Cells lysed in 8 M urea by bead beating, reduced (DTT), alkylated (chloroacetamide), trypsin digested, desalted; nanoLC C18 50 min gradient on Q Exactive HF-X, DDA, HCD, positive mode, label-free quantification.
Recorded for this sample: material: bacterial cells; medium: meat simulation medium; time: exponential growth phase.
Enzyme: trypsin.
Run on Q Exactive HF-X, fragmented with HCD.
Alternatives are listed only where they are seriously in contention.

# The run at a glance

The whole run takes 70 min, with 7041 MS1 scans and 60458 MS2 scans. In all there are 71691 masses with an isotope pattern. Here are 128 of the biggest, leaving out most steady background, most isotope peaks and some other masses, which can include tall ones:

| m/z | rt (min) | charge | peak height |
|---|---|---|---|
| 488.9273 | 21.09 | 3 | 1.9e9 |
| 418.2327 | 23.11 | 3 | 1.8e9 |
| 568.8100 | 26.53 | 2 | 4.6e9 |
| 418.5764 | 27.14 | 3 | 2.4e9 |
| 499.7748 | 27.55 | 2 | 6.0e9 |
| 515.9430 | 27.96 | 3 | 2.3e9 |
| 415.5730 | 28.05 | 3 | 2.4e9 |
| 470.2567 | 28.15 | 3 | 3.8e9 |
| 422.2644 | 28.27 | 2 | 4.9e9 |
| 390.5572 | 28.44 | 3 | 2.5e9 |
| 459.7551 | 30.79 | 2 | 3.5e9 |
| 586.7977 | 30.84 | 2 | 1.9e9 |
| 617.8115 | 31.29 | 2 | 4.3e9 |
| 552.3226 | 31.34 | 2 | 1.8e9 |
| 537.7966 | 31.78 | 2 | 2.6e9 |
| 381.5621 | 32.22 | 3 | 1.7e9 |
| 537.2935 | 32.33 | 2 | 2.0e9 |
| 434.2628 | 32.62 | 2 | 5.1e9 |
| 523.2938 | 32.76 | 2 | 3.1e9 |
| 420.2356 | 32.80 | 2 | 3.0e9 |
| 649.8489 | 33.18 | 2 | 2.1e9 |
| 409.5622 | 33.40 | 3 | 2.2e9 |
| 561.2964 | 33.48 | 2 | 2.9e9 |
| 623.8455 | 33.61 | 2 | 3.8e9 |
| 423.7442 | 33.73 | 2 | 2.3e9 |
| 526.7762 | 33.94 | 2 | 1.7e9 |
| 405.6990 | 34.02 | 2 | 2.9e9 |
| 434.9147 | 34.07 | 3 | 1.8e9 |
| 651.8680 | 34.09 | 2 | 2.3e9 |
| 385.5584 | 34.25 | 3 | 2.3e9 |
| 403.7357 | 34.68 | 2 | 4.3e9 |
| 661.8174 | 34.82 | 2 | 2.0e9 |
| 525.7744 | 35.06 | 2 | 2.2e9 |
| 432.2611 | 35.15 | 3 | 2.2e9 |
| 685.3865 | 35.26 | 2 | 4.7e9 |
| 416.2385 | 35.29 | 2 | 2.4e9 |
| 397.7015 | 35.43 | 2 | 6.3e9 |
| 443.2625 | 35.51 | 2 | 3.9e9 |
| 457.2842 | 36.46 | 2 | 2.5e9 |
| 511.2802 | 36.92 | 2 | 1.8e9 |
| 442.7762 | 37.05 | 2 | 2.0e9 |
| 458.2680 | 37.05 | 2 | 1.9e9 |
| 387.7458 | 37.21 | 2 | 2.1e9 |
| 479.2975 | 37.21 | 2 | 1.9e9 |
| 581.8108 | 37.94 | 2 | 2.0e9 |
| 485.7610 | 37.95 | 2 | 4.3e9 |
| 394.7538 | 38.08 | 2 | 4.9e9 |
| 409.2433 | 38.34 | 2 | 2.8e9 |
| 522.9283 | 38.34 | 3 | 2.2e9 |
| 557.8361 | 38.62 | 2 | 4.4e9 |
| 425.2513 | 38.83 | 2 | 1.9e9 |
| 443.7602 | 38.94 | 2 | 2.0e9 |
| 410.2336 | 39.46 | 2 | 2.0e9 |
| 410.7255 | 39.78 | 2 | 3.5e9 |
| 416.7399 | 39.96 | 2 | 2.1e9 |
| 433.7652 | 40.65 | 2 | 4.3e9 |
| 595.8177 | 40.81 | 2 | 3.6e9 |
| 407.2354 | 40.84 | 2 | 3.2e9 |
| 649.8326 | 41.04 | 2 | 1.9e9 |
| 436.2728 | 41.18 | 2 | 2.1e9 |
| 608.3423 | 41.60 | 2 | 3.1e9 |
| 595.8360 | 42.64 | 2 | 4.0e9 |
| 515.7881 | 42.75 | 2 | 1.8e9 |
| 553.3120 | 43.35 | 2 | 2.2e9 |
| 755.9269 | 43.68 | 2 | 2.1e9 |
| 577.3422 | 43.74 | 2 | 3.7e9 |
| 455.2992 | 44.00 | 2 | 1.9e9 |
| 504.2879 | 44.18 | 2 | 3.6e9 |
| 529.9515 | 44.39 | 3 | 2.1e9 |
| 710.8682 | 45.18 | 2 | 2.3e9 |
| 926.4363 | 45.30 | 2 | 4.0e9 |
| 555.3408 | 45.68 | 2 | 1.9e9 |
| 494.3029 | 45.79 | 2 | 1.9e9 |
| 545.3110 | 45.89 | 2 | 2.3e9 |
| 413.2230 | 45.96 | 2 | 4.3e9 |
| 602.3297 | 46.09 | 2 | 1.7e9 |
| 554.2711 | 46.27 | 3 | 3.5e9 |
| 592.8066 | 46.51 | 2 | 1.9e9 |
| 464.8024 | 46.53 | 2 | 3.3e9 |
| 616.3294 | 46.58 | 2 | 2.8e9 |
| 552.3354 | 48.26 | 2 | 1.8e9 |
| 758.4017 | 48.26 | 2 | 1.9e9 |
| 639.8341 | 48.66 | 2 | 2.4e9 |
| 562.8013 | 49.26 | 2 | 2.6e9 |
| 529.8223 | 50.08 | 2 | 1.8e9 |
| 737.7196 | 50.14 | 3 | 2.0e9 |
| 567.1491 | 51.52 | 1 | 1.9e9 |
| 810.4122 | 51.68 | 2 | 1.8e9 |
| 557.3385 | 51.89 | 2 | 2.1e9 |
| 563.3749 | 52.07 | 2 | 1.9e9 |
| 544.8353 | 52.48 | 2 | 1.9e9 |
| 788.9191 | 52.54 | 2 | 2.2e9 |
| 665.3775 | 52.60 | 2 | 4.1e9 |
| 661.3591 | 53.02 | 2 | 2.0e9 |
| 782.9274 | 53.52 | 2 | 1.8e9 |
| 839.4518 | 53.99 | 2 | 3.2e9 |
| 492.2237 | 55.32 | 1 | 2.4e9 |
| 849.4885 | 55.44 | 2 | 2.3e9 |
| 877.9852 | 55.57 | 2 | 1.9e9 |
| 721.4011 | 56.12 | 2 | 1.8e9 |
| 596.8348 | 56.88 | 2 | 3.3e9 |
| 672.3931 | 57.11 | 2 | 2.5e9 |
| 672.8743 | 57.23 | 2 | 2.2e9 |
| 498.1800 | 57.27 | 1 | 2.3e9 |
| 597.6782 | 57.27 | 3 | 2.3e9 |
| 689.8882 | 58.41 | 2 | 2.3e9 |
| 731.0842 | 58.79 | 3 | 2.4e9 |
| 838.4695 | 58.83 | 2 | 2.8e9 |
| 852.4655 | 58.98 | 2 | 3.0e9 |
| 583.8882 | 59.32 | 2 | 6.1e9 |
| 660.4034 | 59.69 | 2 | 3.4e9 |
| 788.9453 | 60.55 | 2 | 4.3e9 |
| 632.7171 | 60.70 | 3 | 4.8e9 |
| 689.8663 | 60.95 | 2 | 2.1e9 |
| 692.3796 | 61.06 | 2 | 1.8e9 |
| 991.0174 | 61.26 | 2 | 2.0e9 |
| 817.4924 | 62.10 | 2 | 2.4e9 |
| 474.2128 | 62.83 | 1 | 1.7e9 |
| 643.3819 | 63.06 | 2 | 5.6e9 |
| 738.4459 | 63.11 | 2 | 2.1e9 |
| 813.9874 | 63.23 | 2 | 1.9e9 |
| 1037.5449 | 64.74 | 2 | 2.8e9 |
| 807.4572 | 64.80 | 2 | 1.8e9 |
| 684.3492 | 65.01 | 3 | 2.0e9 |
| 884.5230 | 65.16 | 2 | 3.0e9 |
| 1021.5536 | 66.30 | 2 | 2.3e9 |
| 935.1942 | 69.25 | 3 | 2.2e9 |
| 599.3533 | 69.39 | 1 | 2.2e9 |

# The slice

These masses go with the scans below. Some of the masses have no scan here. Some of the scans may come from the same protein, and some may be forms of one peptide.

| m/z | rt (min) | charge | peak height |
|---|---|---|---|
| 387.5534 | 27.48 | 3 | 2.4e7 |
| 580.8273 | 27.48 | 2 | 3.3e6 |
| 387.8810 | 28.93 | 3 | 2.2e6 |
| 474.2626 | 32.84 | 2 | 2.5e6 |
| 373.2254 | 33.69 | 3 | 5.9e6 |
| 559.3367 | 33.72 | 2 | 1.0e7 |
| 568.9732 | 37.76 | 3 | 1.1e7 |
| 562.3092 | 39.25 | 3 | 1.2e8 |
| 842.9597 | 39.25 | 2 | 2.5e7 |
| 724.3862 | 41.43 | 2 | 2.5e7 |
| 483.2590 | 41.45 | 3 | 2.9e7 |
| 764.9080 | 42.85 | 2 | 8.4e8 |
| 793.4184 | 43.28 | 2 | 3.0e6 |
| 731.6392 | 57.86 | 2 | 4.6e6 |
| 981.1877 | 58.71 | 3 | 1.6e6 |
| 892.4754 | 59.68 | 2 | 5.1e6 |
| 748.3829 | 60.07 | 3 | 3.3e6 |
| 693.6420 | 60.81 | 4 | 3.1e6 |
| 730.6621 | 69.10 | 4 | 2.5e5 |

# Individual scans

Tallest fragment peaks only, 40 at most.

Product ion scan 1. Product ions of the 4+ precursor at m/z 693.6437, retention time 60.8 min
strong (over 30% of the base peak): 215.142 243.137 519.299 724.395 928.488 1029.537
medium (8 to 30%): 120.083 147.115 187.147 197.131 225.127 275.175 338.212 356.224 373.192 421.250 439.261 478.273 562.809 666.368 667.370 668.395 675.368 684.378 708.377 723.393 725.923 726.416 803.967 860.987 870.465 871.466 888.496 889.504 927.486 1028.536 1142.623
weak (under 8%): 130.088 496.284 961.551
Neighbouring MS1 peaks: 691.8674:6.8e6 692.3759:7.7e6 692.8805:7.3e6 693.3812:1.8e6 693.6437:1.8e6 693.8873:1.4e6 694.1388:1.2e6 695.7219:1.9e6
Candidates:
  LTNFGAFVTVNGVDGLVHISQLANKR isolated at M+1 (uncertain)
Fragment annotation: {"120.083": "Imm-F", "187.147": "a2", "197.131": "b2-H2O", "215.142": "b2", "725.923": "y13++", "803.967": "y15++", "860.987": "y16++"}

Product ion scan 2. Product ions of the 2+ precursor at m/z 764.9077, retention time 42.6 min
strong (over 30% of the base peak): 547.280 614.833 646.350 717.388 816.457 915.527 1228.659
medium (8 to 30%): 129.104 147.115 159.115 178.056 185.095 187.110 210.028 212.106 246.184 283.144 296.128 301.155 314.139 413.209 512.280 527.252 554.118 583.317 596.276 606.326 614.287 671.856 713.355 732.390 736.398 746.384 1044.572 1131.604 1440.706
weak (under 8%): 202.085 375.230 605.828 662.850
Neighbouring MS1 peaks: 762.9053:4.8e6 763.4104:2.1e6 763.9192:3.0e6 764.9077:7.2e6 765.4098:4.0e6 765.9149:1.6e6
Candidates:
  VSNPSEVVAVGDEVK (secure)
Fragment annotation: {"129.104": "y1-H2O", "147.115": "y1", "159.115": "a2", "185.095": "PS internal", "187.110": "b2", "202.085": "SN internal", "212.106": "NP internal", "246.184": "y2", "283.144": "b3-H2O", "296.128": "PSE-H2O internal", "301.155": "b3", "314.139": "PSE internal", "375.230": "y3", "413.209": "PSEV internal", "512.280": "PSEVV internal", "547.280": "y5", "583.317": "PSEVVA internal", "596.276": "b6-H2O", "605.828": "y12-H2O++", "614.287": "b6", "614.833": "y12++", "646.350": "y6", "662.850": "y13-H2O++", "671.856": "y13++", "713.355": "b7", "717.388": "y7", "816.457": "y8", "915.527": "y9", "1044.572": "y10", "1131.604": "y11", "1228.659": "y12"}

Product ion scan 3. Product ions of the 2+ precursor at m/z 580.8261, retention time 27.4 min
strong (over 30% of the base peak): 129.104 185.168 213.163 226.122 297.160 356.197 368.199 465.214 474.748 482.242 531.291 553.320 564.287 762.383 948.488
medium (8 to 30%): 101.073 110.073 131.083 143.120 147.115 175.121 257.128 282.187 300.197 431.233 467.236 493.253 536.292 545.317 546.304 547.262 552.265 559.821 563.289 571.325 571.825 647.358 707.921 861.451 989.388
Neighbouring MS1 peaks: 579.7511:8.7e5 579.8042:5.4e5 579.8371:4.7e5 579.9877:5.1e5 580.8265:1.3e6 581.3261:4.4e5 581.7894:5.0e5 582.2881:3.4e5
Candidates:
  VLSVDTEKNR (secure)
Fragment annotation: {"175.121": "y1", "185.168": "a2", "213.163": "b2", "282.187": "b3-H2O", "300.197": "b3", "431.233": "y7++", "474.748": "y8++", "531.291": "y9++", "546.304": "y4", "571.825": "p-H2O++", "647.358": "y5", "762.383": "y6", "861.451": "y7", "948.488": "y8"}

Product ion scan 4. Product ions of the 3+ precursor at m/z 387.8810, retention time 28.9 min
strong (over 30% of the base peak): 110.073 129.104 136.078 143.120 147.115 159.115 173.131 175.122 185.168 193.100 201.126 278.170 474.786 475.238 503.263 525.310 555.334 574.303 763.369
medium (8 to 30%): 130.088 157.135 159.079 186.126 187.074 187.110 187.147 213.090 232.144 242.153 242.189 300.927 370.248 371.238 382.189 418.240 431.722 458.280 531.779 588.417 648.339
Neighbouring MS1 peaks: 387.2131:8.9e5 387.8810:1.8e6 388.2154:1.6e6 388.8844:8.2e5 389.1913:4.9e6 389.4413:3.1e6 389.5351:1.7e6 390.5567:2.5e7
Relative to scan 3, this peptide measures about 0.98 Da heavier. Recurring here: that scan's y1. Moved by the same mass, divided by the ion's charge: scan 3's y5 to 648.339, y6 to 763.369, y7++ to 431.722, y8++ to 475.238, y9++ to 531.779.
Candidates:
  VLSVDTEKN(deam)R (secure)
Fragment annotation: {"175.122": "y1", "185.168": "a2", "382.189": "y6++", "418.240": "y3", "431.722": "y7++", "475.238": "y8++", "531.779": "y9++", "648.339": "y5", "763.369": "y6"}

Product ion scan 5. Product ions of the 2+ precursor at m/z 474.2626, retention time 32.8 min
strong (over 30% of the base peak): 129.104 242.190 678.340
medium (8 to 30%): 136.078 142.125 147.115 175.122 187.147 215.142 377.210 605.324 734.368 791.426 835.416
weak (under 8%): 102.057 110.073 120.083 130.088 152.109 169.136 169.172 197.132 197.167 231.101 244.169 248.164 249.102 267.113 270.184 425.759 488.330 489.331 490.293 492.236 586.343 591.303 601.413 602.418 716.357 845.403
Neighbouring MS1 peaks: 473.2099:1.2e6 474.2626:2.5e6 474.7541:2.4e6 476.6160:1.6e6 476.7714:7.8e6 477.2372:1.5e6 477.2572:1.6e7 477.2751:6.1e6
Candidates:
  (cam)-VLSVDTEK (probable)
Fragment annotation: {"102.057": "Imm-E", "129.104": "a1", "130.088": "y1-NH3", "147.115": "y1", "231.101": "TE internal", "242.190": "a2", "270.184": "b2", "377.210": "y3", "492.236": "y4", "591.303": "y5", "678.340": "y6", "791.426": "y7"}

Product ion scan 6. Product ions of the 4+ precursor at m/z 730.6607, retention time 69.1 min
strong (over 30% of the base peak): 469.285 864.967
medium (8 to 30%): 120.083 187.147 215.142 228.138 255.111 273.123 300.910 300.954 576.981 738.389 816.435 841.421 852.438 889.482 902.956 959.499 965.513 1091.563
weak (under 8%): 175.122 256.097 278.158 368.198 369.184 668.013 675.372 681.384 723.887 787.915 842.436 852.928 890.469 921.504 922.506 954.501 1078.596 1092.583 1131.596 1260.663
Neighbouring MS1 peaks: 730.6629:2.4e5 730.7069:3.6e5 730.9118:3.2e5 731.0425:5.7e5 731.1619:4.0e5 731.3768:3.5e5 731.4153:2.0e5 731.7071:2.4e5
Candidates:
  LTTFGAFINILPGVDGLVHISEIAHER (probable)
Fragment annotation: {"120.083": "Imm-F", "175.122": "y1", "187.147": "a2", "215.142": "b2", "228.138": "IN internal", "369.184": "y6-NH3++", "576.981": "y16+++", "738.389": "b7", "787.915": "y14++", "816.435": "y15++", "841.421": "y7", "864.967": "y16++", "921.504": "y17++", "954.501": "y8", "965.513": "b9", "1078.596": "b10", "1091.563": "y9"}

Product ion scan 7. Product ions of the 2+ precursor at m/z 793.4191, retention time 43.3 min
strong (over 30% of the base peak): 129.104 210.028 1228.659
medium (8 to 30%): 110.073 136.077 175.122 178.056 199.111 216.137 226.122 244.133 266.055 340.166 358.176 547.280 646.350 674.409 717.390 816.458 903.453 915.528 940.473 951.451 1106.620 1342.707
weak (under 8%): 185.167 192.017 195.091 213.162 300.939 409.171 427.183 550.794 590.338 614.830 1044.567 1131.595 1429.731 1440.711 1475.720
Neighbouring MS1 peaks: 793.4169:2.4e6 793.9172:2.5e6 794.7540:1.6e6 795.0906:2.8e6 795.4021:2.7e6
Compared with scan 2, the neutral mass is about 57.02 Da heavier. The peaks in common include scan 2's y6, y7, y8, y9, y10, y11, y12 and y12++. Shifted by that mass: that scan's b2 to 244.133, b3 to 358.176.
Candidates:
  (cam)-VSNPSEVVAVGDEVK (favoured)
Fragment annotation: {"129.104": "a1", "216.137": "a2", "226.122": "b2-H2O", "244.133": "b2", "340.166": "b3-H2O", "358.176": "b3", "547.280": "y5", "614.830": "y12++", "646.350": "y6", "717.390": "y7", "816.458": "y8", "915.528": "y9", "940.473": "b9", "1044.567": "y10", "1131.595": "y11", "1228.659": "y12", "1342.707": "y13", "1429.731": "y14"}

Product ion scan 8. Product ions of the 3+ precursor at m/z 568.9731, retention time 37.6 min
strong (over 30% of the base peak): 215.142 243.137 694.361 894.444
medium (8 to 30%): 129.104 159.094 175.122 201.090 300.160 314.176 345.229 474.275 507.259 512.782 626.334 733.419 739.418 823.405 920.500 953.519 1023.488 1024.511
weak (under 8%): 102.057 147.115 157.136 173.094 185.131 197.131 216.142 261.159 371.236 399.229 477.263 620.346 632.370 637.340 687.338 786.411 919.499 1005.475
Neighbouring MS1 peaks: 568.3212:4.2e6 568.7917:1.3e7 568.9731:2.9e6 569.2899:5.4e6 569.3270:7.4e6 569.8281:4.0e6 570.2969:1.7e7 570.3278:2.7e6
Candidates:
  TKAAEGEVWTDLKEK (probable)
Fragment annotation: {"102.057": "Imm-E", "129.104": "y1-H2O", "147.115": "y1", "159.094": "Imm-W", "632.370": "y5", "687.338": "b7", "733.419": "y6", "786.411": "b8", "919.499": "y7"}
Apparently also in the isolation window: LEAEGYEGIR (2+, m/z 568.79): y1 175.122, b2 243.137, b3 314.176, y3 345.229, y4 474.275, y5 637.340, y6 694.361, y7 823.405, y8 894.444, y9 1023.488

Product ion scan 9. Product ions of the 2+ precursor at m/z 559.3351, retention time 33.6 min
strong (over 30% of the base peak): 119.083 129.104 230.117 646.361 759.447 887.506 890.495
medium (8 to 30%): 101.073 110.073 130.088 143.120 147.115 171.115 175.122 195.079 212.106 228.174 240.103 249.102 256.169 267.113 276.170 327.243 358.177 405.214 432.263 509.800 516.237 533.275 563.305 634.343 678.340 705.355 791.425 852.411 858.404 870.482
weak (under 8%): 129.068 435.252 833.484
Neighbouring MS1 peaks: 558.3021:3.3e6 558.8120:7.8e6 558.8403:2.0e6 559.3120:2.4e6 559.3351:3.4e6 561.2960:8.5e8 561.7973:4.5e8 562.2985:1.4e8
Relative to scan 5, the neutral mass is about 170.14 Da heavier. Recurring here: scan 5's y1, y6 and y7.
Candidates:
  VKVLSVDTEK (secure)
Fragment annotation: {"129.104": "y1-H2O", "130.088": "y1-NH3", "147.115": "y1", "228.174": "b2", "327.243": "b3", "509.800": "y9++", "678.340": "y6", "791.425": "y7", "890.495": "y8"}
Apparently also in the isolation window: TQQLLQETR (2+, m/z 558.81): y1 175.122, b2 230.117, y2 276.170, b3 358.177, y3 405.214, y4 533.275, y5 646.361, y6 759.447, y7 887.506

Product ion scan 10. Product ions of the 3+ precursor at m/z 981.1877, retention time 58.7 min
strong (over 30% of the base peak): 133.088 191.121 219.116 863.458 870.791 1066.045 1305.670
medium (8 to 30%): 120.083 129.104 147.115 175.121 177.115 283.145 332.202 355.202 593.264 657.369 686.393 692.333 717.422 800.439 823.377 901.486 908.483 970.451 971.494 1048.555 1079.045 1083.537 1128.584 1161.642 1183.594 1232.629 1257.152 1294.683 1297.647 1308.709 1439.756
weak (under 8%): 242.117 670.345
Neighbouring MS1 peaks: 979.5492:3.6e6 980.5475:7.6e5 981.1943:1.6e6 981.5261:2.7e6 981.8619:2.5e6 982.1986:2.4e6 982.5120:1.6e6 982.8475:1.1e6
Candidates:
  AFIPGSLVTDHFVEDFSAYKGETLAVK (probable)
Fragment annotation: {"120.083": "Imm-F", "129.104": "y1-H2O", "147.115": "y1", "191.121": "a2", "219.116": "b2", "242.117": "PGS internal", "332.202": "b3", "355.202": "IPGS internal", "657.369": "y12++", "686.393": "b7", "717.422": "y7", "870.791": "y24+++", "908.483": "y25+++", "1079.045": "y19++", "1128.584": "y20++", "1257.152": "y23++", "1305.670": "y24++"}

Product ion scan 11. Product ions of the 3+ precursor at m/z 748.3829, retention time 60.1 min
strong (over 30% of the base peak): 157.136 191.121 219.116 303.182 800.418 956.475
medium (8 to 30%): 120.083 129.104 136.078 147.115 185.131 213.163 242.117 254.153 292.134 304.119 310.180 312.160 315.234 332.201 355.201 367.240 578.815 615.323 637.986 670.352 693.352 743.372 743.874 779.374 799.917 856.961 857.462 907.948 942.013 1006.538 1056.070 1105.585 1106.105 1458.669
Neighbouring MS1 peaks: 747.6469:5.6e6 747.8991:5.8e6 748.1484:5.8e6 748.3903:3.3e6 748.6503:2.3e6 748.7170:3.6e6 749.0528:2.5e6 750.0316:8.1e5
Against scan 10, this peptide measures about 698.41 Da lighter. Shared peaks include scan 10's b2, b3 and y1. Shifted by that mass, divided by the ion's charge: scan 10's y20++ to 779.374 (y13++ here), y23++ to 907.948 (y16++ here), y24++ to 956.475 (y17++ here), y24+++ to 637.986 (y17+++ here).
Candidates:
  AFIPGSLVTDHFVEDFSAYK (probable)
Fragment annotation: {"120.083": "Imm-F", "129.104": "y1-H2O", "136.078": "Imm-Y", "147.115": "y1", "191.121": "a2", "213.163": "LV internal", "219.116": "b2", "242.117": "PGS internal", "310.180": "y2", "332.201": "b3", "355.201": "IPGS internal", "615.323": "y5", "637.986": "y17+++", "779.374": "y13++", "907.948": "y16++", "956.475": "y17++", "1458.669": "y12"}

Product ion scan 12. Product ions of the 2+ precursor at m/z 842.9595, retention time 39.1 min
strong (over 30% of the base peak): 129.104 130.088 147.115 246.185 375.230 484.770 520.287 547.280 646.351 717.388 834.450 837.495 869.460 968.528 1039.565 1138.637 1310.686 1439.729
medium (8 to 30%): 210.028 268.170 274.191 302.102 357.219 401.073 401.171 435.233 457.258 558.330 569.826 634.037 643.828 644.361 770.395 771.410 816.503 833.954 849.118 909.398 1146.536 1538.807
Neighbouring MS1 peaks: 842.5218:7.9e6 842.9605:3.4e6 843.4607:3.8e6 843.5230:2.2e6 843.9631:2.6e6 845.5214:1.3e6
Against scan 2, the neutral mass is about 156.10 Da heavier. The peaks in common include that scan's y1, y2, y3, y5, y6 and y7. Moved by the same mass: that scan's b3 to 457.258 (b4 here), b6 to 770.395 (b7 here), b7 to 869.460 (b8 here).
Candidates:
  RVSNPSEVVAVGDEVK (secure)
Fragment annotation: {"129.104": "y1-H2O", "130.088": "y1-NH3", "147.115": "y1", "246.185": "y2", "302.102": "GDE internal", "357.219": "y3-H2O", "375.230": "y3", "401.171": "VGDE internal", "435.233": "b8++", "457.258": "b4", "484.770": "b9++", "520.287": "b10++", "547.280": "y5", "569.826": "b11++", "646.351": "y6", "717.388": "y7", "770.395": "b7", "833.954": "p-H2O++", "834.450": "p-NH3++", "869.460": "b8", "968.528": "b9", "1039.565": "b10", "1138.637": "b11", "1310.686": "b13", "1439.729": "b14", "1538.807": "b15"}

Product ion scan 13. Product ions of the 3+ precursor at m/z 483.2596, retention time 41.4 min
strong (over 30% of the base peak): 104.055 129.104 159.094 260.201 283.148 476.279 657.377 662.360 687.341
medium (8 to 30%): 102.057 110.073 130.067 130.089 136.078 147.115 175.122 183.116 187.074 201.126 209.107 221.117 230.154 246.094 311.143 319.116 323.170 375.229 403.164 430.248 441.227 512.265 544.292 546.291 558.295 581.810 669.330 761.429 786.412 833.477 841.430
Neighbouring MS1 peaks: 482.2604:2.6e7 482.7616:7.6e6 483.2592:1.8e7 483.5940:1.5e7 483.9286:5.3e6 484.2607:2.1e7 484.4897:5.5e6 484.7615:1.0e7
Against scan 8, the neutral mass is about 257.14 Da lighter. Recurring here: that scan's b7, b8 and y1. Moved by the same mass: scan 8's y5 to 375.229 (y3 here), y6 to 476.279 (y4 here), y7 to 662.360 (y5 here).
Candidates:
  TKAAEGEVWTDLK (secure)
Fragment annotation: {"102.057": "Imm-E", "129.104": "y1-H2O", "130.089": "y1-NH3", "147.115": "y1", "159.094": "Imm-W", "187.074": "EG internal", "230.154": "b2", "260.201": "y2", "323.170": "y5-NH3++", "375.229": "y3", "403.164": "WTD internal", "476.279": "y4", "558.295": "b6", "662.360": "y5", "669.330": "b7-H2O", "687.341": "b7", "761.429": "y6", "786.412": "b8"}

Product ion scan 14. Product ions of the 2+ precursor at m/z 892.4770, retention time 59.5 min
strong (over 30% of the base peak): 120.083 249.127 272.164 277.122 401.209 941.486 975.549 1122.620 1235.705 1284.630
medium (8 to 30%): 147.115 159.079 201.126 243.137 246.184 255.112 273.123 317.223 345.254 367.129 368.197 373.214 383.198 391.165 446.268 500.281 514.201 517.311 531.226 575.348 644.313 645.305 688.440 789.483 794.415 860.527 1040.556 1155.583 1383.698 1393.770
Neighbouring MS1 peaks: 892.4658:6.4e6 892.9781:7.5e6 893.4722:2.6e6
Candidates:
  FENGTIFDATITEVVK (secure)
Fragment annotation: {"120.083": "Imm-F", "147.115": "y1", "246.184": "y2", "249.127": "a2", "255.112": "NGT-H2O internal", "273.123": "NGT internal", "277.122": "b2", "345.254": "y3", "391.165": "b3", "531.226": "b5-H2O", "575.348": "y5", "644.313": "b6-H2O", "688.440": "y6", "789.483": "y7", "860.527": "y8", "975.549": "y9", "1122.620": "y10", "1235.705": "y11", "1393.770": "y13"}
Apparently also in the isolation window: TGIEVEDVFNYAEGIK (2+, m/z 892.45): b2 159.079, b3 272.164, y3 317.223, b4 401.209, y4 446.268, b5 500.281, y7 794.415, y8 941.486, y9 1040.556, y10 1155.583, y11 1284.630, y12 1383.698

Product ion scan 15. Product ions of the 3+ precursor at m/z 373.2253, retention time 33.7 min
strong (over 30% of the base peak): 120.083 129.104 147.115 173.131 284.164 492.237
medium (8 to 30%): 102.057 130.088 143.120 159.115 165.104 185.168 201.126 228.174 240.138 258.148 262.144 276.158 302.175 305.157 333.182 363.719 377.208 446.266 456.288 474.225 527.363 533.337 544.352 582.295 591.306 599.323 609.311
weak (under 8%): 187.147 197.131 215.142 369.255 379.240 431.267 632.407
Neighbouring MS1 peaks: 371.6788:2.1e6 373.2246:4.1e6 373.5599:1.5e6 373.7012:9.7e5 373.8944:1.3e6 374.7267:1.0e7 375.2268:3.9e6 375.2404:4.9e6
Compared with scan 5, the neutral mass is about 170.14 Da heavier. The peaks in common include scan 5's y1, y3, y4 and y5.
Candidates:
  VKVLSVDTEK (secure)
Fragment annotation: {"102.057": "Imm-E", "129.104": "y1-H2O", "130.088": "y1-NH3", "147.115": "y1", "228.174": "b2", "258.148": "y2-H2O", "276.158": "y2", "377.208": "y3", "474.225": "y4-H2O", "492.237": "y4", "527.363": "b5", "591.306": "y5"}

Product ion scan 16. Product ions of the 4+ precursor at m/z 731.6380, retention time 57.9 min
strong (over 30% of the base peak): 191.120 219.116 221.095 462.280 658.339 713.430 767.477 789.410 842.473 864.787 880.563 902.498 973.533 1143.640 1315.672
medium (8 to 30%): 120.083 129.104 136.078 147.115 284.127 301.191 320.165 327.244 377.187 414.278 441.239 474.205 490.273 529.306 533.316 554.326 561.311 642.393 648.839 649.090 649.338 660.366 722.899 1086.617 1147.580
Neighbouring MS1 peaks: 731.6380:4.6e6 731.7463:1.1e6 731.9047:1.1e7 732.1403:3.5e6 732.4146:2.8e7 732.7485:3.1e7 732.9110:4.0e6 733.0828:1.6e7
Candidates: none found

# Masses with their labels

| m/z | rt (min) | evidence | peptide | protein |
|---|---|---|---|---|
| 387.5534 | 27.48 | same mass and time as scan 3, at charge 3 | VLSVDTEKNR | rpfA |
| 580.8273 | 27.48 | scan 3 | VLSVDTEKNR | rpfA |
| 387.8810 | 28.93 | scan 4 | VLSVDTEKN(deam)R | rpfA |
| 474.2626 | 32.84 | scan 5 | (cam)-VLSVDTEK | rpfA |
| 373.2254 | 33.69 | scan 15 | VKVLSVDTEK | rpfA |
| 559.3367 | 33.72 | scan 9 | VKVLSVDTEK | rpfA |
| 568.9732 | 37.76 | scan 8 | TKAAEGEVWTDLKEK | rpfA |
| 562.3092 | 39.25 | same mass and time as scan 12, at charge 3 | RVSNPSEVVAVGDEVK | rpfA |
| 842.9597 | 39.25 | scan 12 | RVSNPSEVVAVGDEVK | rpfA |
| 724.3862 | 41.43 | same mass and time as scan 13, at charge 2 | TKAAEGEVWTDLK | rpfA |
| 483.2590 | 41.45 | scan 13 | TKAAEGEVWTDLK | rpfA |
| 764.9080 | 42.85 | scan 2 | VSNPSEVVAVGDEVK | rpfA |
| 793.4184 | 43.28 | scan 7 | (cam)-VSNPSEVVAVGDEVK (uncertain) | rpfA, if the peptide is right |
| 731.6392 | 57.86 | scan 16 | unassigned | - |
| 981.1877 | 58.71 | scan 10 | AFIPGSLVTDHFVEDFSAYKGETLAVK | rpfA |
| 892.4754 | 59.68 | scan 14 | FENGTIFDATITEVVK | rpfA |
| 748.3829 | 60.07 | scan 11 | AFIPGSLVTDHFVEDFSAYK | rpfA |
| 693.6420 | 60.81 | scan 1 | LTNFGAFVTVNGVDGLVHISQLANKR isolated at M+1 (uncertain) | rpfA, if the peptide is right |
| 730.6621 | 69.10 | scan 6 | LTTFGAFINILPGVDGLVHISEIAHER | rpfA |

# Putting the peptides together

- Scans 2, 3, 4, 5, 6, 8, 9, 10, 11, 12, 13, 14 and 15: 11 peptides of 30S ribosomal protein S1 (rpfA, A0A1D2LUN4). These scans cover residues 84-114, 125-151, 223-250 and 283-309 of its 393 residues. Scans 1 and 7 may belong here too.